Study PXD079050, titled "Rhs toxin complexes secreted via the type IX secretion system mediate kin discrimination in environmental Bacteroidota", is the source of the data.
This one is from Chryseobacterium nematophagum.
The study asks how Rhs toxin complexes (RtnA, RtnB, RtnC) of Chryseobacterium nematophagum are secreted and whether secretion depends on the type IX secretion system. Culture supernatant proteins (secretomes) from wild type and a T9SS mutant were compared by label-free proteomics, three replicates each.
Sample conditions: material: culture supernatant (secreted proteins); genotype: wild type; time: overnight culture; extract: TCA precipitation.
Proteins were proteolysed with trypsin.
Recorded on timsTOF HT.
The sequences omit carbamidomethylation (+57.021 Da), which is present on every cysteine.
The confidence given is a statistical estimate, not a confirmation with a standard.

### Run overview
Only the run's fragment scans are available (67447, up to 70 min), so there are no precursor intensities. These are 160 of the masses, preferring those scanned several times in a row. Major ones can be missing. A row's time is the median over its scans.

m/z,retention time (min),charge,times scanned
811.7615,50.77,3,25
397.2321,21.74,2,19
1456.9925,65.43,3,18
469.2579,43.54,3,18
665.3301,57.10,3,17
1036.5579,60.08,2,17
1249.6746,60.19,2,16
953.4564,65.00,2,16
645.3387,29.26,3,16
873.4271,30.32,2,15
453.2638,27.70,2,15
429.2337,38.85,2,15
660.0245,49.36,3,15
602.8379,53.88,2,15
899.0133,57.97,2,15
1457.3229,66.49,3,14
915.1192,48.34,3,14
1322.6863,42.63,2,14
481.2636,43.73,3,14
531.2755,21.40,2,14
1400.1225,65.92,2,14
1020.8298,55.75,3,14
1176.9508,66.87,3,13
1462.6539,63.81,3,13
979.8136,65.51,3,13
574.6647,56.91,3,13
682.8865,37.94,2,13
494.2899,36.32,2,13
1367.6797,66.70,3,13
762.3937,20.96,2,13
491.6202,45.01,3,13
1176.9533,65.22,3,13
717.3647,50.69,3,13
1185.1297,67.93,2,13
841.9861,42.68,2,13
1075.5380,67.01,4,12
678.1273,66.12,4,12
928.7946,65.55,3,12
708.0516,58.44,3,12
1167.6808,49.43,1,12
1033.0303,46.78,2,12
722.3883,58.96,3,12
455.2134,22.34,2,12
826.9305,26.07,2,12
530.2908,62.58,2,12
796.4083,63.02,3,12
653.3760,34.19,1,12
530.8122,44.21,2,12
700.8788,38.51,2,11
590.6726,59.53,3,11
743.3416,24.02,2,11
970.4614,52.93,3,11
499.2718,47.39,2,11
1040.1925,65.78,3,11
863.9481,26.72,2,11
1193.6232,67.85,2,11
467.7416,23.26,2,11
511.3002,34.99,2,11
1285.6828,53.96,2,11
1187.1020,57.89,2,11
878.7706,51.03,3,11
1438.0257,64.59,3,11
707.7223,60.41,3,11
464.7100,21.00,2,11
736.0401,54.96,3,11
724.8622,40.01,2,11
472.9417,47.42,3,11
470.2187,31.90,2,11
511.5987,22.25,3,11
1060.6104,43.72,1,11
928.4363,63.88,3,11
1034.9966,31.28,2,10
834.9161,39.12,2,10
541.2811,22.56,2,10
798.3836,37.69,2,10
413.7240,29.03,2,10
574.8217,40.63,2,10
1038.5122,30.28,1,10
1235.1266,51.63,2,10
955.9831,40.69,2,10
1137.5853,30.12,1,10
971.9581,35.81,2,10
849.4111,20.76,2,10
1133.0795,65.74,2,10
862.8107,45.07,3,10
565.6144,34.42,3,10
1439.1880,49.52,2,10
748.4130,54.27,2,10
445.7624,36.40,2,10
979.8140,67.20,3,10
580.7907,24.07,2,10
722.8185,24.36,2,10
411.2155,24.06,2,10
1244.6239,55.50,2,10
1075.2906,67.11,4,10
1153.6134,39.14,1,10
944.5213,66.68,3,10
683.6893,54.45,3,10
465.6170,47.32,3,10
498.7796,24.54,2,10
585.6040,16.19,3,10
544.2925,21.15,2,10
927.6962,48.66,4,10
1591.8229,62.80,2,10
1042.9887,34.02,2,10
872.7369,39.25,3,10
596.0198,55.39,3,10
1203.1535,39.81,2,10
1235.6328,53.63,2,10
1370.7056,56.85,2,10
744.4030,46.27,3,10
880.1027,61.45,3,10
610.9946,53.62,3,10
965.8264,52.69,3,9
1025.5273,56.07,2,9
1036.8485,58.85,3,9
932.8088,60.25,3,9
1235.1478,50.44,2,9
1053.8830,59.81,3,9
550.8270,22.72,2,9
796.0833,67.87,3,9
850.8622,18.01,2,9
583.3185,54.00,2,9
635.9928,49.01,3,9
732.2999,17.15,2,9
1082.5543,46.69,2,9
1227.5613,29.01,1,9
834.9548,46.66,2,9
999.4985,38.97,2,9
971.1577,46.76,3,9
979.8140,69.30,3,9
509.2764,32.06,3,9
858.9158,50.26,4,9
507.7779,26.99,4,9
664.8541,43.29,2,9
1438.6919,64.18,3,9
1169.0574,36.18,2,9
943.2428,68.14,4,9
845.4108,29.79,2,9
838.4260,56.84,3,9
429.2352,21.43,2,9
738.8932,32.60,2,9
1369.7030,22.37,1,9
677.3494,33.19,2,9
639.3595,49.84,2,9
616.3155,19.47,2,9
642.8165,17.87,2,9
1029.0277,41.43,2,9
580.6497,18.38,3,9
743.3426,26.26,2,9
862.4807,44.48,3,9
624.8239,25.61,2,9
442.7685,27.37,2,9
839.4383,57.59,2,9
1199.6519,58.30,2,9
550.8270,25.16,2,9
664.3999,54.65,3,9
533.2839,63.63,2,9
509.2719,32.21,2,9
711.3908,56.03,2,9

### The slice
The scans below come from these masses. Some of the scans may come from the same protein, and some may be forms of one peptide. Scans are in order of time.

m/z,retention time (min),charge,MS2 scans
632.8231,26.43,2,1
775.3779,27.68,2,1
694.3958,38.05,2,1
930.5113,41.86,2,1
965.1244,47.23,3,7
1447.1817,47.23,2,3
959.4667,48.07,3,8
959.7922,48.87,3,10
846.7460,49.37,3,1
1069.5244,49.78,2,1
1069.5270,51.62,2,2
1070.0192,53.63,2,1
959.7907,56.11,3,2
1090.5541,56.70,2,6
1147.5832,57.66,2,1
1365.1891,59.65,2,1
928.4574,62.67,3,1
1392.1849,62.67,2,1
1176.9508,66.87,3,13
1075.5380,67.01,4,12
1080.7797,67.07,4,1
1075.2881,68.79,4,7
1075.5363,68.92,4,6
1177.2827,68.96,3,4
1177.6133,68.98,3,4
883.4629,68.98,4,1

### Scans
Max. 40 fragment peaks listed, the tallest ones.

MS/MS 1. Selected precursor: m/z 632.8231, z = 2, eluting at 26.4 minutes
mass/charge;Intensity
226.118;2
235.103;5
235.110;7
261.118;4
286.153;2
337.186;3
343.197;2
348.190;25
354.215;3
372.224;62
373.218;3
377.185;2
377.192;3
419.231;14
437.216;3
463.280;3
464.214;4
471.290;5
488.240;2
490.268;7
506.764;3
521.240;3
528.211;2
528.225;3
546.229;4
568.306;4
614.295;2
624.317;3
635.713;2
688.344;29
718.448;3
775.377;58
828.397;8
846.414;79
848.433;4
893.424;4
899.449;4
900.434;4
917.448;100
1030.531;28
Peak assignments: 372.224 (y3 +PQK), 471.290 (y4 +V), 688.344 (y6 +GC), 775.377 (y7 +S), 846.414 (y8 +A), 917.448 (y9 +A), 1030.531 (y10 +I), 235.110 (b2 +AY), 348.190 (b3 +I), 419.231 (b4 +A), 490.268 (b5 +A), 893.424 (b9), 354.215 (y3-H2O), 614.295 (y5-NH3), 828.397 (y8-H2O), 899.449 (y9-H2O), 900.434 (y9-NH3), 506.764 (y10-H2O²⁺), 624.317 (precursor-NH3²⁺), 226.118 (internal PQ), 343.197 (internal IAAS)
Putative IDs:
  AYIAASGCVPQK | very strong, 99%
Source protein: Uncharacterized protein (D1632_05035, A0A3M7LFH3)

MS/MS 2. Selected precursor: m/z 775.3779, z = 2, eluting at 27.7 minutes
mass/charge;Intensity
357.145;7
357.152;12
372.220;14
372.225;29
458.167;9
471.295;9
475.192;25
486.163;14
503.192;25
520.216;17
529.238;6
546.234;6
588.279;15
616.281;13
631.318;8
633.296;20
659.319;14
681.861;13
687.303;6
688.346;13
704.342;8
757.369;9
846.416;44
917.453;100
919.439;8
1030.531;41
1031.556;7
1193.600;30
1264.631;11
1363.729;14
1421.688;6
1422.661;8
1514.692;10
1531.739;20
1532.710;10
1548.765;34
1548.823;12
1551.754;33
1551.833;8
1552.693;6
Against scan 1, the neutral mass is about 285.11 Da heavier. Recurring here: scan 1's y3, y4, y6, y8, y9 and y10. Shifted by that mass: that scan's b2 to 520.216 (b5 here), b3 to 633.296 (b6 here), b4 to 704.342 (b7 here).
Peak assignments: 372.225 (y3 +PQK), 471.295 (y4 +V), 631.318 (y5 +C), 688.346 (y6 +G), 846.416 (y8 +AS), 917.453 (y9 +A), 1030.531 (y10 +I), 1193.600 (y11 +Y), 1264.631 (y12 +A), 357.152 (b4), 520.216 (b5 +Y), 633.296 (b6 +I), 704.342 (b7 +A), 919.439 (b10 +ASG), 503.192 (b5-NH3), 616.281 (b6-NH3), 687.303 (b7-NH3), 757.369 (b8-H2O)
Putative IDs:
  NGNAYIAASGCVPQK | very strong, 99%
Source protein: Uncharacterized protein (D1632_05035, A0A3M7LFH3)

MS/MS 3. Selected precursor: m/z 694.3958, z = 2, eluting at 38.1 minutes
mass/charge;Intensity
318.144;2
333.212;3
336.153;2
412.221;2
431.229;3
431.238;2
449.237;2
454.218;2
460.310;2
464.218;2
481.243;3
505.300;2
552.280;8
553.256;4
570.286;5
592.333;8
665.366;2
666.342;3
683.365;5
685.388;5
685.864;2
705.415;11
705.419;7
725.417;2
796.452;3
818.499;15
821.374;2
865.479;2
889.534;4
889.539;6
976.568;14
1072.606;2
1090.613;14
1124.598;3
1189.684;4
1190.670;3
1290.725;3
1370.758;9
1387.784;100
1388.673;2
Peak assignments: 333.212 (y3 +SVK), 505.300 (y5 +AT), 592.333 (y6 +S), 705.415 (y7 +L), 818.499 (y8 +I), 889.534 (y9 +A), 976.568 (y10 +S), 1090.613 (y11 +N), 1189.684 (y12 +V), 1290.725 (y13 +T), 412.221 (b4), 570.286 (b6 +SA), 683.365 (b7 +I), 796.452 (b8 +L), 1072.606 (y11-H2O), 481.243 (b5-H2O), 552.280 (b6-H2O), 553.256 (b6-NH3), 665.366 (b7-H2O), 666.342 (b7-NH3), 865.479 (b9-H2O), 1124.598 (b12-H2O), 685.388 (precursor-H2O²⁺), 1387.784 (precursor)
Putative IDs:
  PTVNSAILSATSVK | very strong, 99%
Source protein: Uncharacterized protein (D1632_05035, A0A3M7LFH3)

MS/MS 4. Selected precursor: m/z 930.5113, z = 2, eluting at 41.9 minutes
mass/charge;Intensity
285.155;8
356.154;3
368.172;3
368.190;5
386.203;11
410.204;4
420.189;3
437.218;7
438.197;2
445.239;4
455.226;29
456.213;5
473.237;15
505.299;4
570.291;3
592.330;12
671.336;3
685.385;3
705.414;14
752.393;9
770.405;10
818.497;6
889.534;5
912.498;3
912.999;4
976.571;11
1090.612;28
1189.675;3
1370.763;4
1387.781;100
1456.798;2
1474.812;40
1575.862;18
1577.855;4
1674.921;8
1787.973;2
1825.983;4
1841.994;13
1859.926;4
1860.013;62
Compared with scan 3, the neutral mass is about 472.23 Da heavier. Shared peaks include that scan's y5, y6, y7, y8, y9, y10, y11 and y12.
Peak assignments: 505.299 (y5), 592.330 (y6 +S), 705.414 (y7 +L), 818.497 (y8 +I), 889.534 (y9 +A), 976.571 (y10 +S), 1090.612 (y11 +N), 1189.675 (y12 +V), 1387.781 (y14 +PT), 1474.812 (y15 +S), 1575.862 (y16 +T), 1674.921 (y17 +V), 285.155 (b3 +ANV), 386.203 (b4 +T), 473.237 (b5 +S), 570.291 (b6 +P), 671.336 (b7 +T), 770.405 (b8 +V), 1370.763 (y14-NH3), 685.385 (y14-H2O²⁺), 1456.798 (y15-H2O), 368.190 (b4-H2O), 455.226 (b5-H2O), 456.213 (b5-NH3), 752.393 (b8-H2O), 445.239 (a5), 1860.013 (precursor)
Putative IDs:
  ANVTSPTVNSAILSATSVK | very strong, 99%
Source protein: Uncharacterized protein (D1632_05035, A0A3M7LFH3)

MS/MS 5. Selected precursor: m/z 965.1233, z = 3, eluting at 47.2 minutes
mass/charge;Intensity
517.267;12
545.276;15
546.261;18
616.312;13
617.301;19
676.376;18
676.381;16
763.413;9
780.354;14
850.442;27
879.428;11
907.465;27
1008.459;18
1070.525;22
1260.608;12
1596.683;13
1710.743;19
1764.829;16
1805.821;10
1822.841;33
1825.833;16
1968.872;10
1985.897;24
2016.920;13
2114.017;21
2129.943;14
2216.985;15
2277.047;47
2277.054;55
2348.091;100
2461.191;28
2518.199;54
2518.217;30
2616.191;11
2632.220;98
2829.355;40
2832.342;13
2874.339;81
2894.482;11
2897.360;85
Peak assignments: 676.376 (y6), 763.413 (y7 +S), 850.442 (y8 +S), 907.465 (y9 +G), 1070.525 (y10 +Y), 1764.829 (y16), 2114.017 (y19 +VSY), 2277.054 (y20 +Y), 2348.091 (y21 +A), 2461.191 (y22 +L), 2518.199 (y23 +G), 546.261 (b5), 617.301 (b6 +A), 780.354 (b7 +Y), 879.428 (b8 +V), 1596.683 (b14), 1710.743 (b15 +N), 2616.191 (y24-NH3), 1805.821 (b16-H2O), 1968.872 (b17-H2O)
Putative IDs:
  M[+15.9949]LN[+0.9840]GLAYVSYHTNDNLYGSSPYGALR | strong, 90%
Source protein: Uncharacterized protein (D1632_05035, A0A3M7LFH3)

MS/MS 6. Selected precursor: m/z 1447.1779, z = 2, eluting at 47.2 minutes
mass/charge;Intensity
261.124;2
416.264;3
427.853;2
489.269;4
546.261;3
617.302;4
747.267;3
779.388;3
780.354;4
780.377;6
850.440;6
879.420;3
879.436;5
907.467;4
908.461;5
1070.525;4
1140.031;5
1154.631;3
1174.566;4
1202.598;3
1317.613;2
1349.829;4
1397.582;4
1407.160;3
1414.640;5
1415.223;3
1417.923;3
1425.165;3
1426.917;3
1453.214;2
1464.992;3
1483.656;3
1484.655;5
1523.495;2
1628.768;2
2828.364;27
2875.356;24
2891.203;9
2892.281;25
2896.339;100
Same neutral mass as scan 5, at another charge and at about the same time. Shared peaks include scan 5's b5, b6, b7, b8, y8, y9 and y10.
Peak assignments: 416.264 (y4), 850.440 (y8), 907.467 (y9 +G), 1070.525 (y10 +Y), 1174.566 (y21²⁺), 261.124 (b2 +M[+15.9949]L), 546.261 (b5 +N[+0.9840]GL), 617.302 (b6 +A), 780.354 (b7 +Y), 879.436 (b8 +V)
Putative IDs:
  M[+15.9949]LN[+0.9840]GLAYVSYHTNDNLYGSSPYGALR | strong, 85%
  something unlisted | very weak, 15%
Source protein: Uncharacterized protein (D1632_05035, A0A3M7LFH3)

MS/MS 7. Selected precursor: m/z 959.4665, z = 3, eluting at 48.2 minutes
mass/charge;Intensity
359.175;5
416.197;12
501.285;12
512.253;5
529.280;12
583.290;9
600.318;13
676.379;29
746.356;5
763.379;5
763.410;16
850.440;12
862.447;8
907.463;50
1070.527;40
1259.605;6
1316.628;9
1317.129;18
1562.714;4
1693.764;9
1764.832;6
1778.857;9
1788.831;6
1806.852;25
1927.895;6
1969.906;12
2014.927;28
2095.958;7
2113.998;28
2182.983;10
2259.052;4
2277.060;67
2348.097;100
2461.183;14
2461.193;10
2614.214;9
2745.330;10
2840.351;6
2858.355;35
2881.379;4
Relative to scan 6, this peptide measures about 16.96 Da lighter. Recurring here: that scan's y8, y9 and y10. Moved by the same mass: that scan's b7 to 763.379.
Peak assignments: 676.379 (y6), 763.410 (y7 +S), 850.440 (y8 +S), 907.463 (y9 +G), 1070.527 (y10 +Y), 1764.832 (y16), 1927.895 (y17 +Y), 2014.927 (y18 +S), 2277.060 (y20 +YV), 2348.097 (y21 +A), 2461.183 (y22 +L), 1259.605 (y23²⁺ +G), 1316.628 (y24²⁺ +N), 2745.330 (y25 +L), 359.175 (b3 +MLN), 416.197 (b4 +G), 529.280 (b5 +L), 600.318 (b6 +A), 763.379 (b7 +Y), 862.447 (b8 +V), 1693.764 (b15), 1806.852 (b16 +L), 1969.906 (b17 +Y), 2259.052 (y20-H2O), 2614.214 (y24-H2O), 512.253 (b5-NH3), 583.290 (b6-NH3), 746.356 (b7-NH3), 1788.831 (b16-H2O), 2095.958 (b19-H2O), 2182.983 (b20-H2O), 501.285 (a5), 1778.857 (a16), 1317.129 (y24²⁺ 13C)
Putative IDs:
  MLNGLAYVSYHTNDNLYGSSPYGALR | very strong, 99%
Source protein: Uncharacterized protein (D1632_05035, A0A3M7LFH3)

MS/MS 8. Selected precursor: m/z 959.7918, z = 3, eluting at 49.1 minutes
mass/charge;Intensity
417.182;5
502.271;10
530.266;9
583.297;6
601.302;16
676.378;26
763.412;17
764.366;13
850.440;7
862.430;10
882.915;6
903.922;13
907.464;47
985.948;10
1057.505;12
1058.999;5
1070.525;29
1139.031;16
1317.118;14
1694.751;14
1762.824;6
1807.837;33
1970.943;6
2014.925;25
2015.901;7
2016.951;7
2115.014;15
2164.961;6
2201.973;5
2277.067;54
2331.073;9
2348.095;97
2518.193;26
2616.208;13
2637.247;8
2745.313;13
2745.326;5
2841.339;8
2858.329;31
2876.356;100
Relative to scan 7, the neutral mass is about 0.98 Da heavier. The peaks in common include that scan's y6, y7, y8, y9, y10, y18, y20 and y21. Moved by the same mass: that scan's b4 to 417.182, b5 to 530.266, b6 to 601.302, b7 to 764.366, b15 to 1694.751.
Peak assignments: 676.378 (y6), 763.412 (y7 +S), 850.440 (y8 +S), 907.464 (y9 +G), 1070.525 (y10 +Y), 882.915 (y16²⁺), 2014.925 (y18 +SY), 1057.505 (y19²⁺ +V), 2277.067 (y20 +Y), 1139.031 (y20²⁺), 2348.095 (y21 +A), 2518.193 (y23 +GL), 1317.118 (y24²⁺ +N[+0.9840]), 417.182 (b4), 530.266 (b5 +L), 601.302 (b6 +A), 764.366 (b7 +Y), 1694.751 (b15), 1807.837 (b16 +L), 985.948 (b17²⁺ +Y), 2201.973 (b20 +GSS), 2331.073 (y21-NH3), 2616.208 (y24-NH3), 583.297 (b6-H2O), 502.271 (a5)
Putative IDs:
  MLN[+0.9840]GLAYVSYHTNDNLYGSSPYGALR | strong, 95%
Source protein: Uncharacterized protein (D1632_05035, A0A3M7LFH3)

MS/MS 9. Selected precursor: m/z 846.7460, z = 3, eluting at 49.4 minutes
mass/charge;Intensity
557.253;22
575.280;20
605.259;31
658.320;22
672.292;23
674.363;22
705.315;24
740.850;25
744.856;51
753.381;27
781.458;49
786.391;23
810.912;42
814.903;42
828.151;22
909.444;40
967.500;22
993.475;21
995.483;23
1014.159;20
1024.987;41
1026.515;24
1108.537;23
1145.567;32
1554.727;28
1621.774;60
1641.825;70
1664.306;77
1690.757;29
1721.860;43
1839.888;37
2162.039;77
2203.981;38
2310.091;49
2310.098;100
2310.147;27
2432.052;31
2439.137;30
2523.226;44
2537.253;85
Peak assignments: 1108.537 (y11), 753.381 (y15²⁺), 810.912 (y16²⁺ +D), 967.500 (y19²⁺ +VN[+0.9840]V), 1024.987 (y20²⁺ +D), 2310.098 (y22 +FN), 2439.137 (y23 +E), 605.259 (b5), 909.444 (y18-NH3²⁺)
Putative IDs:
  VEFNDVN[+0.9840]VDNGILYAVGGDKN[+0.9840]GAR | very weak, 35%
  VEFNDVNVDN[+0.9840]GILYAVGGDKN[+0.9840]GAR | very weak, 30%
  something unlisted | very weak, 35%
Localization is not certain.
Source protein: Uncharacterized protein (D1632_05035, A0A3M7LFH3), if the peptide is right

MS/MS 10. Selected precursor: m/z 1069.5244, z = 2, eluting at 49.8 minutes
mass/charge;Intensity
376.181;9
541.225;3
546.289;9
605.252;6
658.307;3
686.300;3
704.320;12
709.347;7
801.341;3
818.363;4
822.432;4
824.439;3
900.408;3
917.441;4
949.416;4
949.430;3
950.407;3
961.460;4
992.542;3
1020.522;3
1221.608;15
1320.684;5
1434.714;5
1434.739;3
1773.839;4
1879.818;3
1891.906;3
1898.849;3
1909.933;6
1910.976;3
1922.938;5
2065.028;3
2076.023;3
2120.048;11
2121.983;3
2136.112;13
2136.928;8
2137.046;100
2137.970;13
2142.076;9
Peak assignments: 546.289 (y6), 709.347 (y7 +Y), 822.432 (y8 +L), 992.542 (y10 +GI), 1221.608 (y12 +DN), 1320.684 (y13 +V), 1434.714 (y14 +N), 1909.933 (y18), 376.181 (b3 +VEF), 605.252 (b5 +ND), 704.320 (b6 +V), 818.363 (b7 +N), 917.441 (b8 +V), 1891.906 (y18-H2O), 801.341 (b7-NH3), 900.408 (b8-NH3)
Putative IDs:
  VEFNDVNVDNGILYAVGGDK | very strong, 99%
Source protein: Uncharacterized protein (D1632_05035, A0A3M7LFH3)

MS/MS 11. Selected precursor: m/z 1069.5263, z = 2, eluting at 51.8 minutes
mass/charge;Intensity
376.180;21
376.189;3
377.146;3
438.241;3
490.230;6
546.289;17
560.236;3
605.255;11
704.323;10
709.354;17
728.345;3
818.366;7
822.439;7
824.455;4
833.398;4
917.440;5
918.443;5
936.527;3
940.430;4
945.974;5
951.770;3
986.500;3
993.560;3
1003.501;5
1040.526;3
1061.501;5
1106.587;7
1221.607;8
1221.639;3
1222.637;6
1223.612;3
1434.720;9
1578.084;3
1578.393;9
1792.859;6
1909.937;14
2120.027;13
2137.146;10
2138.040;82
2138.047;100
The same precursor as scan 10, but 2 min later. Recurring here: scan 10's b7, b8, y6, y7, y8, y12, y14 and y18.
Peak assignments: 376.180 (y4), 546.289 (y6 +AV), 709.354 (y7 +Y), 822.439 (y8 +L), 1106.587 (y11 +NGI), 1221.607 (y12 +D), 1434.720 (y14 +NV), 1909.937 (y18), 376.189 (b3 +VEF), 490.230 (b4 +N), 605.255 (b5 +D), 704.323 (b6 +V), 818.366 (b7 +N), 917.440 (b8 +V), 2138.040 (precursor), 377.146 (internal FND), 918.443 (b8 13C)
Putative IDs:
  VEFNDVNVDNGILYAVGGDK | very strong, 99%
Source protein: Uncharacterized protein (D1632_05035, A0A3M7LFH3)

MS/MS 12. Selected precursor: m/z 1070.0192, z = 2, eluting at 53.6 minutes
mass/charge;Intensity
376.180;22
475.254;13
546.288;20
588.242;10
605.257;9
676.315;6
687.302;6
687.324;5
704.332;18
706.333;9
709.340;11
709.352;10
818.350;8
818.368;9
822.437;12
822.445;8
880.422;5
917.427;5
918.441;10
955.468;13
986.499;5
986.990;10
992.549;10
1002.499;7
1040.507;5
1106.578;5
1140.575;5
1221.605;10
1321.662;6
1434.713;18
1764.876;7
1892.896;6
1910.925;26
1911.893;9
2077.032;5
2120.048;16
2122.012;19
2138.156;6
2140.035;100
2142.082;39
Peak assignments: 475.254 (y5), 546.288 (y6 +A), 709.352 (y7 +Y), 822.437 (y8 +L), 992.549 (y10 +GI), 1106.578 (y11 +N), 1221.605 (y12 +D), 1434.713 (y14 +NV), 955.468 (y18²⁺), 376.180 (b3 +VEF), 605.257 (b5 +ND), 704.332 (b6 +V), 818.368 (b7 +N), 917.427 (b8 +V), 1892.896 (y18-NH3), 687.302 (b6-NH3)
Putative IDs:
  VEFNDVNVDNGILYAVGGDK isolated at M+1 | strong, 90%
Source protein: Uncharacterized protein (D1632_05035, A0A3M7LFH3)

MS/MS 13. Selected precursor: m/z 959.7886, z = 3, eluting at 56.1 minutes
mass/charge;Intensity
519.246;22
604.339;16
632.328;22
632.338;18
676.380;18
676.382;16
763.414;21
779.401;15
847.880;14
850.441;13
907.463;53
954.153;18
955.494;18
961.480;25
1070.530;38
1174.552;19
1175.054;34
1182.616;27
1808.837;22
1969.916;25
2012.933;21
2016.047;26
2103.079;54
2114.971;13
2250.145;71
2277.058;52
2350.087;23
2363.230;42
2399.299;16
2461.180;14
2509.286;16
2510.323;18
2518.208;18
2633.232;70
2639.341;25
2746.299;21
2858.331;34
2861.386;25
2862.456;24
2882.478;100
Same precursor as scan 8, but 7 min later. Shared peaks include scan 8's y6, y7, y8, y9, y10, y20 and y23.
Peak assignments: 676.380 (y6), 763.414 (y7 +S), 850.441 (y8 +S), 907.463 (y9 +G), 1070.530 (y10 +Y), 2277.058 (y20), 1174.552 (y21²⁺ +A), 2461.180 (y22 +L), 2518.208 (y23 +G), 2633.232 (y24 +N[+0.9840]), 2746.299 (y25 +L), 847.880 (b15²⁺), 2114.971 (b19), 1175.054 (y21²⁺ 13C)
Putative IDs:
  MLN[+0.9840]GLAYVSYHTNDNLYGSSPYGALR | moderate, 80%
  something unlisted | very weak, 20%
Source protein: Uncharacterized protein (D1632_05035, A0A3M7LFH3), if the peptide is right

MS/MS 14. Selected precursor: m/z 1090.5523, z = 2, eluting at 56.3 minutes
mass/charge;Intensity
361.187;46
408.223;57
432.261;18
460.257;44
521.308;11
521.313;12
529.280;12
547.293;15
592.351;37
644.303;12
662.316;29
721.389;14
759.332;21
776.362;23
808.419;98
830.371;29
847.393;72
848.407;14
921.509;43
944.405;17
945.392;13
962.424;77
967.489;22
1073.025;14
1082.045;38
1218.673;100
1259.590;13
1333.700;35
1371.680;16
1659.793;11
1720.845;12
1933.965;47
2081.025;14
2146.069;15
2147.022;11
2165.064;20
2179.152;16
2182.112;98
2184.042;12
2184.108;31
Peak assignments: 408.223 (y3 +FNK), 521.308 (y4 +I), 592.351 (y5 +A), 721.389 (y6 +E), 808.419 (y7 +S), 921.509 (y8 +I), 1218.673 (y11 +PSL), 1333.700 (y12 +N[+0.9840]), 1720.845 (y16), 1933.965 (y18 +NV), 967.489 (y18²⁺), 2081.025 (y19 +F), 361.187 (b3 +VFN), 460.257 (b4 +V), 547.293 (b5 +S), 662.316 (b6 +D), 776.362 (b7 +N), 847.393 (b8 +A), 962.424 (b9 +N[+0.9840]), 1259.590 (b12 +PSL), 1659.793 (b16), 529.280 (b5-H2O), 644.303 (b6-H2O), 759.332 (b7-NH3), 830.371 (b8-NH3), 944.405 (b9-H2O), 945.392 (b9-NH3), 432.261 (a4), 1082.045 (precursor-NH3²⁺)
Putative IDs:
  VFNVSDNAN[+0.9840]PSLISEAIFNK | very strong, 99%
Source protein: Uncharacterized protein (D1632_05035, A0A3M7LFH3)

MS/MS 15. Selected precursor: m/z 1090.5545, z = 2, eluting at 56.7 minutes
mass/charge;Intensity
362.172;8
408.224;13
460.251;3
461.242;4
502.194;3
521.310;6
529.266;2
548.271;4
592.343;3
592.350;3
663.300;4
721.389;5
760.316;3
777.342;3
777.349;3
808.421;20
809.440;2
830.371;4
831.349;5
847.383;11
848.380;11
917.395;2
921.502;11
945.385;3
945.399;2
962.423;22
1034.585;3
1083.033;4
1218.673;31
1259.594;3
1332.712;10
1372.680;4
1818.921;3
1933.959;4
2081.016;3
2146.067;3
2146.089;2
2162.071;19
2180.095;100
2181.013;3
Same precursor as scan 14 and at about the same time. A modification may sit on another residue here, which would move the fragments between the two sites. The peaks in common include scan 14's y4, y5, y6, y7, y8, y11, y18 and y19.
Peak assignments: 408.224 (y3 +FNK), 521.310 (y4 +I), 592.343 (y5 +A), 721.389 (y6 +E), 808.421 (y7 +S), 921.502 (y8 +I), 1034.585 (y9 +L), 1218.673 (y11 +PS), 1332.712 (y12 +N), 1818.921 (y17), 1933.959 (y18 +N[+0.9840]), 2081.016 (y19 +F), 362.172 (b3 +VFN[+0.9840]), 461.242 (b4 +V), 548.271 (b5 +S), 663.300 (b6 +D), 777.342 (b7 +N), 848.380 (b8 +A), 962.423 (b9 +N), 1259.594 (b12 +PSL), 1372.680 (b13 +I), 760.316 (b7-NH3), 830.371 (b8-H2O), 831.349 (b8-NH3), 945.399 (b9-NH3), 2180.095 (precursor)
Putative IDs:
  VFN[+0.9840]VSDNANPSLISEAIFNK | very strong, 99%
Source protein: Uncharacterized protein (D1632_05035, A0A3M7LFH3)

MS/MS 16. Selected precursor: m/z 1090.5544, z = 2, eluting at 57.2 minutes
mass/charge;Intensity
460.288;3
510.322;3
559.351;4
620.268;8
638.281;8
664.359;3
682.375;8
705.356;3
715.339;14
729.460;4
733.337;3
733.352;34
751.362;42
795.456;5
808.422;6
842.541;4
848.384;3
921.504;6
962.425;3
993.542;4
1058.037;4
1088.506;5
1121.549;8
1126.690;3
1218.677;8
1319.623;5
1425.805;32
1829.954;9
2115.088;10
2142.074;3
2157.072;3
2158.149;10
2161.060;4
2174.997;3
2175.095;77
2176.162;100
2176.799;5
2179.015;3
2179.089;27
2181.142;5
Peak assignments: 808.422 (y7), 921.504 (y8 +I), 1218.677 (y11 +PSL), 848.384 (b8), 962.425 (b9 +N)
Putative IDs:
  VFN[+0.9840]VSDNANPSLISEAIFNK | very weak, 35%
  VFNVSDN[+0.9840]ANPSLISEAIFNK | very weak, 20%
  something unlisted | weak, 45%
Localization is not certain.
Source protein: Uncharacterized protein (D1632_05035, A0A3M7LFH3), if the peptide is right

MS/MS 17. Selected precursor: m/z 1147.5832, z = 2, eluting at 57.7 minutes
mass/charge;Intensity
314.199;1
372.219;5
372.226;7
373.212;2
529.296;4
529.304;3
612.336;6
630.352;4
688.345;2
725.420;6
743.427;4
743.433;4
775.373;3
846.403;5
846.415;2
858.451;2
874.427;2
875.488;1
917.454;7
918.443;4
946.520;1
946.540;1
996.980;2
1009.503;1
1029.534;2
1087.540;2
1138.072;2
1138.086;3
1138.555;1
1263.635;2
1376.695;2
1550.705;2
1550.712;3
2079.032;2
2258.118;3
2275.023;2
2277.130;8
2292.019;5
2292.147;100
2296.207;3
Peak assignments: 372.226 (y3 +PQK), 688.345 (y6 +GCV), 775.373 (y7 +S), 846.415 (y8 +A), 917.454 (y9 +A), 1550.712 (y15), 2079.032 (y20), 529.296 (b5), 630.352 (b6 +T), 743.427 (b7 +L), 858.451 (b8 +N[+0.9840]), 1029.534 (b10 +GN), 1263.635 (b12 +AY), 1376.695 (b13 +I), 874.427 (y17-NH3²⁺), 612.336 (b6-H2O), 725.420 (b7-H2O), 1138.072 (precursor-H2O²⁺), 1138.555 (precursor-NH3²⁺)
Putative IDs:
  ITSQVTLN[+0.9840]GNAYIAASGCVPQK isolated at M+1 | strong, 90%
Source protein: Uncharacterized protein (D1632_05035, A0A3M7LFH3)

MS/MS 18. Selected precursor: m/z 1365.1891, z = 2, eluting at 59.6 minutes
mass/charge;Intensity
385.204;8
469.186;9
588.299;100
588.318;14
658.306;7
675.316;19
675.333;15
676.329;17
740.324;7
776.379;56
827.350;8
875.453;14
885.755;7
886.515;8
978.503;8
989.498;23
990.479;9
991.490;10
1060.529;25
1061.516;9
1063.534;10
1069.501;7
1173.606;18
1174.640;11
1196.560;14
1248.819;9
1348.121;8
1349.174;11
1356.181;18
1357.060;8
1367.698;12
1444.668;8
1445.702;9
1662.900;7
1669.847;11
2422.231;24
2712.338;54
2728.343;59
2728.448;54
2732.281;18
Peak assignments: 588.299 (y6), 675.333 (y7 +S), 776.379 (y8 +T), 875.453 (y9 +V), 989.498 (y10 +N), 1060.529 (y11 +A), 1173.606 (y12 +L), 1662.900 (y16), 1669.847 (b15), 658.306 (y7-NH3), 2422.231 (b23-NH3), 1356.181 (precursor-H2O²⁺), 469.186 (internal PPCN)
Putative IDs:
  GVPPCNNSQLQFTLLANVTSPTVNSA | strong, 90%
Source protein: Uncharacterized protein (D1632_05035, A0A3M7LFH3)

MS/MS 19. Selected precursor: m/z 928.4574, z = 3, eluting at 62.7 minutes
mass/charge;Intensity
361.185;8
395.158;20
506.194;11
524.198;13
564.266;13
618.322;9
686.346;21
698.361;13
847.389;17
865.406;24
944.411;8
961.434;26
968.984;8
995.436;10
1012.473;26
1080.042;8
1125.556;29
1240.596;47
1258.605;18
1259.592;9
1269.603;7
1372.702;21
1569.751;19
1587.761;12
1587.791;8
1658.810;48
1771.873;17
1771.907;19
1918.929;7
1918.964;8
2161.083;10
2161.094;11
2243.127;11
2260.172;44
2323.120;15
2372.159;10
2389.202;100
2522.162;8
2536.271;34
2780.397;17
Peak assignments: 395.158 (y3 +FND), 524.198 (y4 +E), 865.406 (y7 +NKV), 1012.473 (y8 +F), 1125.556 (y9 +I), 968.984 (y17²⁺), 361.185 (b3 +VFN), 847.389 (b8), 961.434 (b9 +N), 1258.605 (b12 +PSL), 1587.761 (b15 +ISE), 1658.810 (b16 +A), 1771.873 (b17 +I), 1918.964 (b18 +F), 2161.094 (b20 +NK), 2260.172 (b21 +V), 2389.202 (b22 +E), 2536.271 (b23 +F), 506.194 (y4-H2O), 995.436 (y8-NH3), 944.411 (b9-NH3), 1240.596 (b12-H2O), 1569.751 (b15-H2O), 2243.127 (b21-NH3), 2372.159 (b22-NH3)
Putative IDs:
  VFNVSDNANPSLISEAIFNKVEFND | very strong, 99%
Source protein: Uncharacterized protein (D1632_05035, A0A3M7LFH3)

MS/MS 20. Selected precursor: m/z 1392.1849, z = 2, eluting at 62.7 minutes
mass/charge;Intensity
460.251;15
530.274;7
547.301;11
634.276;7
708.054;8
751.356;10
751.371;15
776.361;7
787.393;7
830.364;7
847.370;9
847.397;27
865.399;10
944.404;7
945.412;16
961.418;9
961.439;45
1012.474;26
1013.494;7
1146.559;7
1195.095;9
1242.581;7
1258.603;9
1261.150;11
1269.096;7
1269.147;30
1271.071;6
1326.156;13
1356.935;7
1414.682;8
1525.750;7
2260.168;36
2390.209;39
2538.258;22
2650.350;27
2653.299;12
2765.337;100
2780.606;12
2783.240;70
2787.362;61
The same neutral mass as scan 19, in a different charge state and at about the same time. Recurring here: scan 19's b8, b9, b12, b21, y7 and y8.
Peak assignments: 751.356 (y6), 865.399 (y7 +N), 1012.474 (y8 +F), 1525.750 (y13), 1269.096 (y23²⁺), 460.251 (b4), 776.361 (b7 +SDN), 847.397 (b8 +A), 961.439 (b9 +N), 1258.603 (b12 +PSL), 2260.168 (b21), 1195.095 (b22²⁺ +E), 2650.350 (b24 +FN), 830.364 (b8-NH3), 944.404 (b9-NH3)
Putative IDs:
  VFNVSDNANPSLISEAIFNKVEFND | very strong, 99%
Source protein: Uncharacterized protein (D1632_05035, A0A3M7LFH3)

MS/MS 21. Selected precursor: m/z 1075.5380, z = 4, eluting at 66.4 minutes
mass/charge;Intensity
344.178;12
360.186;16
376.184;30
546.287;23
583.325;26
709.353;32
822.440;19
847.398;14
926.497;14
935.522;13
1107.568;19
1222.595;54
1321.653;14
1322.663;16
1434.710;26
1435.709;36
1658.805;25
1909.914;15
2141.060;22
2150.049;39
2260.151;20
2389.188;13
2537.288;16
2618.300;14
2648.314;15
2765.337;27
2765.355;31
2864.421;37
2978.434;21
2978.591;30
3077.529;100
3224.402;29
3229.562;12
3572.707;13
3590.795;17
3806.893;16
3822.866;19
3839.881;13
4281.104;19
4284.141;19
Relative to scan 19, this peptide measures about 1515.77 Da heavier. The peaks in common include scan 19's b8, b16, b21 and b22.
Peak assignments: 376.184 (y4), 546.287 (y6 +AV), 709.353 (y7 +Y), 822.440 (y8 +L), 935.522 (y9 +I), 1107.568 (y11 +N[+0.9840]G), 1222.595 (y12 +D), 1321.653 (y13 +V), 1435.709 (y14 +N), 3839.881 (y36), 847.398 (b8), 1658.805 (b16), 2260.151 (b21), 2389.188 (b22 +E), 2765.337 (b25 +FND), 2864.421 (b26 +V), 2978.434 (b27 +N), 3077.529 (b28 +V), 3590.795 (b33), 3822.866 (y36-NH3), 3806.893 (b35-H2O), 2150.049 (precursor²⁺), 1322.663 (y13 13C)
Putative IDs:
  VFNVSDNANPSLISEAIFNKVEFNDVNVDN[+0.9840]GILYAVGGDK | strong, 85%
  something unlisted | very weak, 15%
Source protein: Uncharacterized protein (D1632_05035, A0A3M7LFH3)

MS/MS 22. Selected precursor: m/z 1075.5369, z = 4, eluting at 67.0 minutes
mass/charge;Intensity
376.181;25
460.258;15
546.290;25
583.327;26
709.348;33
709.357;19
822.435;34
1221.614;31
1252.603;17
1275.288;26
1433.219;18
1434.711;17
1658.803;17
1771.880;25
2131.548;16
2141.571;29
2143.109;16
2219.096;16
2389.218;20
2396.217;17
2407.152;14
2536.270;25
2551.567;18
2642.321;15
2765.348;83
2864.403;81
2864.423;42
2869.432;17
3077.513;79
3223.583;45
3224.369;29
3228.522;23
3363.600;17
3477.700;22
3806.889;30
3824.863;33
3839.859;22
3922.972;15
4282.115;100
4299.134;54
Peak assignments: 376.181 (y4), 546.290 (y6 +AV), 709.348 (y7 +Y), 822.435 (y8 +L), 1221.614 (y12), 1434.711 (y14 +NV), 460.258 (b4), 1658.803 (b16), 1771.880 (b17 +I), 2389.218 (b22), 2536.270 (b23 +F), 2765.348 (b25 +ND), 2864.403 (b26 +V), 3077.513 (b28 +NV), 3363.600 (b31 +DNG), 3922.972 (b36), 3223.583 (y30-NH3), 2143.109 (b20-H2O), 3806.889 (b35-NH3)
Putative IDs:
  VFNVSDNANPSLISEAIFNKVEFNDVNVDNGILYAVGGDK isolated at M+1 | very weak, 35%
  VFNVSDNANPSLISEAIFNKVEFN[+0.9840]DVNVDNGILYAVGGDK | very weak, 25%
  VFNVSDNANPSLISEAIFN[+0.9840]KVEFNDVNVDNGILYAVGGDK | very weak, 15%
  something unlisted | very weak, 25%
Source protein: Uncharacterized protein (D1632_05035, A0A3M7LFH3), if the peptide is right

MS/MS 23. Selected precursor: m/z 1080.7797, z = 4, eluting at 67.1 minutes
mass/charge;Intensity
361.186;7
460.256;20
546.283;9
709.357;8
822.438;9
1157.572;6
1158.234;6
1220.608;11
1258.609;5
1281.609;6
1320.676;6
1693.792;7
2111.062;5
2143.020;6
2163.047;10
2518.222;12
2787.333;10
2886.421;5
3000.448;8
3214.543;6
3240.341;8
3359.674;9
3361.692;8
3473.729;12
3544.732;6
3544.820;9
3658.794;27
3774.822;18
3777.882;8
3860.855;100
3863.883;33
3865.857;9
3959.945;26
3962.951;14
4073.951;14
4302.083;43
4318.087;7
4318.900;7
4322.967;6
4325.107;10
Peak assignments: 546.283 (y6), 709.357 (y7 +Y), 822.438 (y8 +L), 1320.676 (y13), 3359.674 (y31), 3473.729 (y32 +N), 3544.732 (y33 +A), 3658.794 (y34 +N), 3860.855 (y36 +SD), 3959.945 (y37 +V), 4073.951 (y38 +N), 2111.062 (y39²⁺ +F), 361.186 (b3 +VFN), 460.256 (b4 +V), 1258.609 (b12), 2787.333 (b25), 2886.421 (b26 +V), 3000.448 (b27 +N), 3214.543 (b29 +VD), 3774.822 (b34)
Putative IDs:
  VFNVSDNANPSLISEAIFNKVEFNDVNVDNGILYAVGGDK + a sodium ion in place of a proton (+21.982 Da) (site open) | weak, 40%
  something unlisted | weak, 60%
Source protein: Uncharacterized protein (D1632_05035, A0A3M7LFH3), if the peptide is right

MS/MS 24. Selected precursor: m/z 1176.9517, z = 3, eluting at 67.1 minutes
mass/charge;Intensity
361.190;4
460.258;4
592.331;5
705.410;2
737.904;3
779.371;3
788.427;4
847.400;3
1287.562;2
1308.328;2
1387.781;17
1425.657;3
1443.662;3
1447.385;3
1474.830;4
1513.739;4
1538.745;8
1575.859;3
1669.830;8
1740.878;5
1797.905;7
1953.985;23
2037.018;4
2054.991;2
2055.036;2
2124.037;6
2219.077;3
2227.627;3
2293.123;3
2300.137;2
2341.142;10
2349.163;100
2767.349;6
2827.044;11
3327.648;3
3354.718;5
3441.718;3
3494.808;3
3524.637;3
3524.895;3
Compared with scan 18, this peptide measures about 799.47 Da heavier. Shared peaks include that scan's b15. Moved by the same mass: that scan's y6 to 1387.781 (y14 here), y7 to 1474.830 (y15 here), y8 to 1575.859 (y16 here).
Peak assignments: 592.331 (y6), 705.410 (y7 +L), 1387.781 (y14), 1474.830 (y15 +S), 737.904 (y15²⁺), 1575.859 (y16 +T), 788.427 (y16²⁺), 1443.662 (b13), 1669.830 (b15 +LL), 1740.878 (b16 +A), 1953.985 (b18 +NV), 2055.036 (b19 +T), 3354.718 (y32-H2O), 1425.657 (b13-H2O), 1538.745 (b14-H2O), 2037.018 (b19-H2O), 2124.037 (b20-H2O)
Putative IDs:
  GVPPCNNSQLQFTLLANVTSPTVNSAILSATSVK | weak, 60%
  something unlisted | weak, 40%
Source protein: Uncharacterized protein (D1632_05035, A0A3M7LFH3), if the peptide is right

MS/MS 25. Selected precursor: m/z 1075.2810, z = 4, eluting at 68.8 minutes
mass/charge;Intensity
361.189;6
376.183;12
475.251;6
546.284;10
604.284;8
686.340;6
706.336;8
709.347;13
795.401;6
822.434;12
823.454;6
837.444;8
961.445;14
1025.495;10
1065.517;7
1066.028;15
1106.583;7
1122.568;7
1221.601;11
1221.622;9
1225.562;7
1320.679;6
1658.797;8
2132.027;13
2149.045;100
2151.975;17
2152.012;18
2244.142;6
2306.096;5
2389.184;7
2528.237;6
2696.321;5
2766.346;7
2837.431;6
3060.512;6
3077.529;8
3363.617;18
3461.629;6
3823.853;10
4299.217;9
Against scan 21, the neutral mass is about 1.03 Da lighter. The peaks in common include that scan's b16, b22, b28, y4, y6, y7 and y8.
Peak assignments: 376.183 (y4), 475.251 (y5 +V), 546.284 (y6 +A), 709.347 (y7 +Y), 822.434 (y8 +L), 1106.583 (y11 +NGI), 1221.601 (y12 +D), 1320.679 (y13 +V), 361.189 (b3 +VFN), 961.445 (b9), 1658.797 (b16), 2389.184 (b22), 3077.529 (b28), 3363.617 (b31 +DNG), 3823.853 (b35), 3060.512 (b28-NH3)
Putative IDs:
  VFNVSDNANPSLISEAIFNKVEFNDVNVDNGILYAVGGDK | strong, 90%
Source protein: Uncharacterized protein (D1632_05035, A0A3M7LFH3)

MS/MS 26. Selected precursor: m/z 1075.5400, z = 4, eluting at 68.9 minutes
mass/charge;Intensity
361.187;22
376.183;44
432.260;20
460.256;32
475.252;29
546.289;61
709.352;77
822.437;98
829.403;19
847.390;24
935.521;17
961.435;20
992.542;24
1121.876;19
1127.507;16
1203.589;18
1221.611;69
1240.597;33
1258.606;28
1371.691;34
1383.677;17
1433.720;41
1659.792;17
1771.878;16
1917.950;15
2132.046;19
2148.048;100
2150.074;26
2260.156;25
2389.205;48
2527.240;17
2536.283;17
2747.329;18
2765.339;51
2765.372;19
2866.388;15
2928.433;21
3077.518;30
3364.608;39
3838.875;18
Peak assignments: 376.183 (y4), 475.252 (y5 +V), 546.289 (y6 +A), 709.352 (y7 +Y), 822.437 (y8 +L), 935.521 (y9 +I), 992.542 (y10 +G), 1221.611 (y12 +DN), 2527.240 (y23), 3838.875 (y36), 361.187 (b3 +VFN), 460.256 (b4 +V), 847.390 (b8), 961.435 (b9 +N), 1258.606 (b12 +PSL), 1371.691 (b13 +I), 1771.878 (b17), 2260.156 (b21), 2389.205 (b22 +E), 2536.283 (b23 +F), 2765.339 (b25 +ND), 3077.518 (b28 +VNV), 1127.507 (b11-H2O), 1240.597 (b12-H2O), 2747.329 (b25-H2O), 432.260 (a4)
Putative IDs:
  VFNVSDNANPSLISEAIFNKVEFNDVNVDNGILYAVGGDK isolated at M+1 | weak, 60%
  VFNVSDNANPSLISEAIFNKVEFN[+0.9840]DVNVDNGILYAVGGDK | very weak, 10%
  VFNVSDNANPSLISEAIFN[+0.9840]KVEFNDVNVDNGILYAVGGDK | very weak, 5%
  VFNVSDNANPSLISEAIFNKVEFNDVN[+0.9840]VDNGILYAVGGDK | very weak, 5%
  something unlisted | very weak, 20%
Source protein: Uncharacterized protein (D1632_05035, A0A3M7LFH3)

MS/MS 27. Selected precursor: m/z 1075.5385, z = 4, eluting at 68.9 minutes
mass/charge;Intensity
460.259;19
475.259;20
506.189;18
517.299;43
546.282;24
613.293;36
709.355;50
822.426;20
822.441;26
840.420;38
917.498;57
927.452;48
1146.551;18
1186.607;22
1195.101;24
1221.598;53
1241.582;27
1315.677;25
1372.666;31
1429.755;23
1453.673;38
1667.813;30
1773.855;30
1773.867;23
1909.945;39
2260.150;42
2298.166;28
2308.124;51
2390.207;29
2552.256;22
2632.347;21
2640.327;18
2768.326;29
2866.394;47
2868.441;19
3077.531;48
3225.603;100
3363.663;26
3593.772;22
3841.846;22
Peak assignments: 475.259 (y5), 546.282 (y6 +A), 709.355 (y7 +Y), 822.441 (y8 +L), 1221.598 (y12), 1909.945 (y18), 2640.327 (y24), 460.259 (b4), 2260.150 (b21), 1195.101 (b22²⁺ +E), 3077.531 (b28), 3363.663 (b31 +DNG), 917.498 (y9-H2O), 1241.582 (b12-NH3), 1186.607 (b22-NH3²⁺), 2632.347 (b24-H2O), 506.189 (internal EFND)
Putative IDs:
  VFNVSDNANPSLISEAIFNKVEFNDVNVDNGILYAVGGDK isolated at M+1 | very weak, 25%
  VFNVSDNAN[+0.9840]PSLISEAIFNKVEFNDVNVDNGILYAVGGDK | very weak, 25%
  VFNVSDN[+0.9840]ANPSLISEAIFNKVEFNDVNVDNGILYAVGGDK | very weak, 20%
  something unlisted | very weak, 30%
Source protein: Uncharacterized protein (D1632_05035, A0A3M7LFH3), if the peptide is right

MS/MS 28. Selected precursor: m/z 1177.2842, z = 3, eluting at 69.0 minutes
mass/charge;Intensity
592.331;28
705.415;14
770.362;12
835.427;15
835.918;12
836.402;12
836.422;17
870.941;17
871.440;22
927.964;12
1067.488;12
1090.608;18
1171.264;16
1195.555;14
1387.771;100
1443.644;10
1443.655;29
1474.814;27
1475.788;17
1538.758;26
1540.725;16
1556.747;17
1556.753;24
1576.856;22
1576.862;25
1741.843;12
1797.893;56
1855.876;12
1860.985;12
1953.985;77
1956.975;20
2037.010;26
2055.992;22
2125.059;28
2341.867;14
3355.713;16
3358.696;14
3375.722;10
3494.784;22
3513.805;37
Compared with scan 4, the neutral mass is about 1669.82 Da heavier. The peaks in common include scan 4's y6, y7, y11, y14 and y15. Moved by the same mass: scan 4's b4 to 2055.992 (b19 here).
Peak assignments: 592.331 (y6), 705.415 (y7 +L), 1090.608 (y11), 1387.771 (y14 +PTV), 1474.814 (y15 +S), 1860.985 (y19), 1067.488 (b10), 1195.555 (b11 +Q), 1443.655 (b13 +FT), 1556.753 (b14 +L), 1855.876 (b17 +LAN[+0.9840]), 2055.992 (b19 +VT), 3355.713 (y32-H2O), 1538.758 (b14-H2O), 2125.059 (b20-H2O), 1171.264 (precursor-H2O³⁺)
Putative IDs:
  GVPPCNNSQLQFTLLAN[+0.9840]VTSPTVNSAILSATSVK | weak, 60%
  something unlisted | weak, 40%
Source protein: Uncharacterized protein (D1632_05035, A0A3M7LFH3), if the peptide is right

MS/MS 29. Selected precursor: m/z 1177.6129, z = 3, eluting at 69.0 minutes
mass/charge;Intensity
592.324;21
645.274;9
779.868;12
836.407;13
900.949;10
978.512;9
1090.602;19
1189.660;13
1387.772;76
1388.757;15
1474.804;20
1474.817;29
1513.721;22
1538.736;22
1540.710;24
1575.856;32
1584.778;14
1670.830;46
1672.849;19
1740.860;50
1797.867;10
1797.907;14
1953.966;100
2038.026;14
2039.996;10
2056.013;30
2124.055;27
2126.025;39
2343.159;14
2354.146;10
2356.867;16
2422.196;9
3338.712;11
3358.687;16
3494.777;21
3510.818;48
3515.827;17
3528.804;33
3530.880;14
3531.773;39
Peak assignments: 592.324 (y6), 1090.602 (y11), 1189.660 (y12 +V), 1387.772 (y14 +PT), 1474.817 (y15 +S), 1575.856 (y16 +T), 978.512 (y20-NH3²⁺), 1540.710 (b14-H2O), 2039.996 (b19-NH3), 2126.025 (b20-H2O)
Putative IDs:
  GVPPCNNSQ[+0.9840]LQ[+0.9840]FTLLANVTSPTVNSAILSATSVK | very weak, 10%
  GVPPCN[+0.9840]NSQ[+0.9840]LQFTLLANVTSPTVNSAILSATSVK | very weak, 10%
  GVPPCNN[+0.9840]SQ[+0.9840]LQFTLLANVTSPTVNSAILSATSVK | very weak, 10%
  GVPPCN[+0.9840]NSQLQ[+0.9840]FTLLANVTSPTVNSAILSATSVK | very weak, 10%
  something unlisted | weak, 60%
Localization is not certain.
Source protein: Uncharacterized protein (D1632_05035, A0A3M7LFH3), if the peptide is right

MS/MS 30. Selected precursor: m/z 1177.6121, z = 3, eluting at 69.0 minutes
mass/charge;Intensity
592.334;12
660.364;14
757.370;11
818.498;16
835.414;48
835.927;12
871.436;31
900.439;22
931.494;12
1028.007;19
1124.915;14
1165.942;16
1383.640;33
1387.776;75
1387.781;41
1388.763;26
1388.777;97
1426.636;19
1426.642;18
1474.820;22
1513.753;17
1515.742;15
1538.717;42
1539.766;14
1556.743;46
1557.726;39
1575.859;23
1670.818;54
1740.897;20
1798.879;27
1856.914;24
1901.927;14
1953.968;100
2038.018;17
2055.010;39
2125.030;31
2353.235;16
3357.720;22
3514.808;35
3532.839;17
Peak assignments: 592.334 (y6), 818.498 (y8 +IL), 1387.781 (y14), 1474.820 (y15 +S), 1575.859 (y16 +T), 1557.726 (b14), 1670.818 (b15 +L), 1426.642 (b13-H2O), 2038.018 (b19-H2O), 2125.030 (b20-H2O), 1388.777 (y14 13C)
Putative IDs:
  GVPPCNNSQLQ[+0.9840]FTLLANVTSPTVNSAILSATSVK isolated at M+1 | very weak, 15%
  GVPPCNNSQ[+0.9840]LQFTLLAN[+0.9840]VTSPTVNSAILSATSVK | very weak, 10%
  GVPPCNNSQLQ[+0.9840]FTLLAN[+0.9840]VTSPTVNSAILSATSVK | very weak, 10%
  GVPPCN[+0.9840]NSQLQFTLLAN[+0.9840]VTSPTVNSAILSATSVK | very weak, 10%
  something unlisted | weak, 55%
Source protein: Uncharacterized protein (D1632_05035, A0A3M7LFH3), if the peptide is right

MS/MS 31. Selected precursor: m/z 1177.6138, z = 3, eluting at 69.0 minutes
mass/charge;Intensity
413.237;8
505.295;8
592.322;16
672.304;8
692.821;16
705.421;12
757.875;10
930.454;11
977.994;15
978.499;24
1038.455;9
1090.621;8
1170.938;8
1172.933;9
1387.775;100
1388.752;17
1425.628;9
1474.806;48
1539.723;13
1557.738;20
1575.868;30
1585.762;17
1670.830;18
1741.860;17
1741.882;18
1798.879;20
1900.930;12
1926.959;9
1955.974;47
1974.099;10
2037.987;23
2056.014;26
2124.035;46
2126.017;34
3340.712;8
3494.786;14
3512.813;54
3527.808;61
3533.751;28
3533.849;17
Peak assignments: 505.295 (y5), 592.322 (y6 +S), 705.421 (y7 +L), 1090.621 (y11), 1387.775 (y14 +PTV), 1474.806 (y15 +S), 1575.868 (y16 +T), 1557.738 (b14), 1670.830 (b15 +L), 1741.860 (b16 +A), 2056.014 (b19 +NVT), 1539.723 (b14-H2O), 2037.987 (b19-H2O), 2126.017 (b20-NH3)
Putative IDs:
  GVPPCNNSQ[+0.9840]LQFTLLANVTSPTVNSAILSATSVK isolated at M+1 | moderate, 70%
  GVPPCNNSQ[+0.9840]LQFTLLAN[+0.9840]VTSPTVNSAILSATSVK | very weak, 5%
  something unlisted | very weak, 25%
The 1 Da shift has two readings: isotope or deamidation.
Source protein: Uncharacterized protein (D1632_05035, A0A3M7LFH3), if the peptide is right

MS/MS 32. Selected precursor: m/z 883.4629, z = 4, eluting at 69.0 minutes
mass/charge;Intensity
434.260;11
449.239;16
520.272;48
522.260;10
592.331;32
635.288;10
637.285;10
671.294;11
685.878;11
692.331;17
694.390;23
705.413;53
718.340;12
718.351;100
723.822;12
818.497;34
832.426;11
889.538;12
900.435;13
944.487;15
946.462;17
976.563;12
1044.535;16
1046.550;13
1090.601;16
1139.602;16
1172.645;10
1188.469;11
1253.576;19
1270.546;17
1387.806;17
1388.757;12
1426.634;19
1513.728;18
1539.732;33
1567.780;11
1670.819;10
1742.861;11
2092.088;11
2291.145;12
Peak assignments: 434.260 (y4), 592.331 (y6 +SA), 705.413 (y7 +L), 818.497 (y8 +I), 889.538 (y9 +A), 976.563 (y10 +S), 1090.601 (y11 +N), 694.390 (y14²⁺ +PTV), 1670.819 (b15), 1172.645 (y12-NH3), 685.878 (y14-NH3²⁺), 1426.634 (b13-H2O), 1539.732 (b14-H2O)
Putative IDs:
  GVPPCNNSQLQ[+0.9840]FTLLANVTSPTVNSAILSATSVK isolated at M+1 | weak, 45%
  GVPPCNNSQ[+0.9840]LQFTLLAN[+0.9840]VTSPTVNSAILSATSVK | very weak, 10%
  GVPPCNNSQLQ[+0.9840]FTLLAN[+0.9840]VTSPTVNSAILSATSVK | very weak, 10%
  GVPPCN[+0.9840]NSQLQFTLLAN[+0.9840]VTSPTVNSAILSATSVK | very weak, 10%
  something unlisted | very weak, 25%
Source protein: Uncharacterized protein (D1632_05035, A0A3M7LFH3), if the peptide is right

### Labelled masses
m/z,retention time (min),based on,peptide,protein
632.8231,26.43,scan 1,AYIAASGCVPQK,Uncharacterized protein (A0A3M7LFH3)
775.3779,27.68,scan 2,NGNAYIAASGCVPQK,Uncharacterized protein (A0A3M7LFH3)
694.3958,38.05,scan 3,PTVNSAILSATSVK,Uncharacterized protein (A0A3M7LFH3)
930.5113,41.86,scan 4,ANVTSPTVNSAILSATSVK,Uncharacterized protein (A0A3M7LFH3)
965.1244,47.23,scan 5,M[+15.9949]LN[+0.9840]GLAYVSYHTNDNLYGSSPYGALR,Uncharacterized protein (A0A3M7LFH3)
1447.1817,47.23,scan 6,M[+15.9949]LN[+0.9840]GLAYVSYHTNDNLYGSSPYGALR,Uncharacterized protein (A0A3M7LFH3)
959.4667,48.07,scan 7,MLNGLAYVSYHTNDNLYGSSPYGALR,Uncharacterized protein (A0A3M7LFH3)
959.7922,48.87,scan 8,MLN[+0.9840]GLAYVSYHTNDNLYGSSPYGALR,Uncharacterized protein (A0A3M7LFH3)
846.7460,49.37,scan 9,VEFNDVN[+0.9840]VDNGILYAVGGDKN[+0.9840]GAR (only a guess),"Uncharacterized protein (A0A3M7LFH3), if the peptide is right"
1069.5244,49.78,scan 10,VEFNDVNVDNGILYAVGGDK,Uncharacterized protein (A0A3M7LFH3)
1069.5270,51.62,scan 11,VEFNDVNVDNGILYAVGGDK,Uncharacterized protein (A0A3M7LFH3)
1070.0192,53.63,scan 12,VEFNDVNVDNGILYAVGGDK isolated at M+1,Uncharacterized protein (A0A3M7LFH3)
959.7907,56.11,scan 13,MLN[+0.9840]GLAYVSYHTNDNLYGSSPYGALR (uncertain),"Uncharacterized protein (A0A3M7LFH3), if the peptide is right"
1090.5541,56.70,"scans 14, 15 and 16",VFNVSDNAN[+0.9840]PSLISEAIFNK,Uncharacterized protein (A0A3M7LFH3)
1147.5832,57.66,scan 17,ITSQVTLN[+0.9840]GNAYIAASGCVPQK isolated at M+1,Uncharacterized protein (A0A3M7LFH3)
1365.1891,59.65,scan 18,GVPPCNNSQLQFTLLANVTSPTVNSA,Uncharacterized protein (A0A3M7LFH3)
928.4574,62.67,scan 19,VFNVSDNANPSLISEAIFNKVEFND,Uncharacterized protein (A0A3M7LFH3)
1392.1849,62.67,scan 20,VFNVSDNANPSLISEAIFNKVEFND,Uncharacterized protein (A0A3M7LFH3)
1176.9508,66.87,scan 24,GVPPCNNSQLQFTLLANVTSPTVNSAILSATSVK (uncertain),"Uncharacterized protein (A0A3M7LFH3), if the peptide is right"
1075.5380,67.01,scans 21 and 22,VFNVSDNANPSLISEAIFNKVEFNDVNVDN[+0.9840]GILYAVGGDK,Uncharacterized protein (A0A3M7LFH3)
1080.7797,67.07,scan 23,VFNVSDNANPSLISEAIFNKVEFNDVNVDNGILYAVGGDK with a sodium ion in place of a proton (+21.982 Da) (unlocalised) (only a guess),"Uncharacterized protein (A0A3M7LFH3), if the peptide is right"
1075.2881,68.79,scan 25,VFNVSDNANPSLISEAIFNKVEFNDVNVDNGILYAVGGDK,Uncharacterized protein (A0A3M7LFH3)
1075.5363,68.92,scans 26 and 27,VFNVSDNANPSLISEAIFNKVEFNDVNVDNGILYAVGGDK isolated at M+1 (modification uncertain),Uncharacterized protein (A0A3M7LFH3)
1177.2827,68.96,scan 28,GVPPCNNSQLQFTLLAN[+0.9840]VTSPTVNSAILSATSVK (uncertain),"Uncharacterized protein (A0A3M7LFH3), if the peptide is right"
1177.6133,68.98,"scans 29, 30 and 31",GVPPCNNSQ[+0.9840]LQFTLLANVTSPTVNSAILSATSVK isolated at M+1 (uncertain),"Uncharacterized protein (A0A3M7LFH3), if the peptide is right"
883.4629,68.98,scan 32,GVPPCNNSQLQ[+0.9840]FTLLANVTSPTVNSAILSATSVK isolated at M+1 (only a guess),"Uncharacterized protein (A0A3M7LFH3), if the peptide is right"

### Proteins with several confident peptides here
- Scans 1, 2, 3, 4, 5, 6, 7, 8, 10, 11, 12, 14, 15, 17, 18, 19, 20, 21, 25 and 26: 11 peptides of Uncharacterized protein (D1632_05035, A0A3M7LFH3). These scans cover residues 372-493 of its 733 residues. Scans 9, 13, 16, 22, 23, 24, 27, 28, 29, 30, 31 and 32 may belong here too.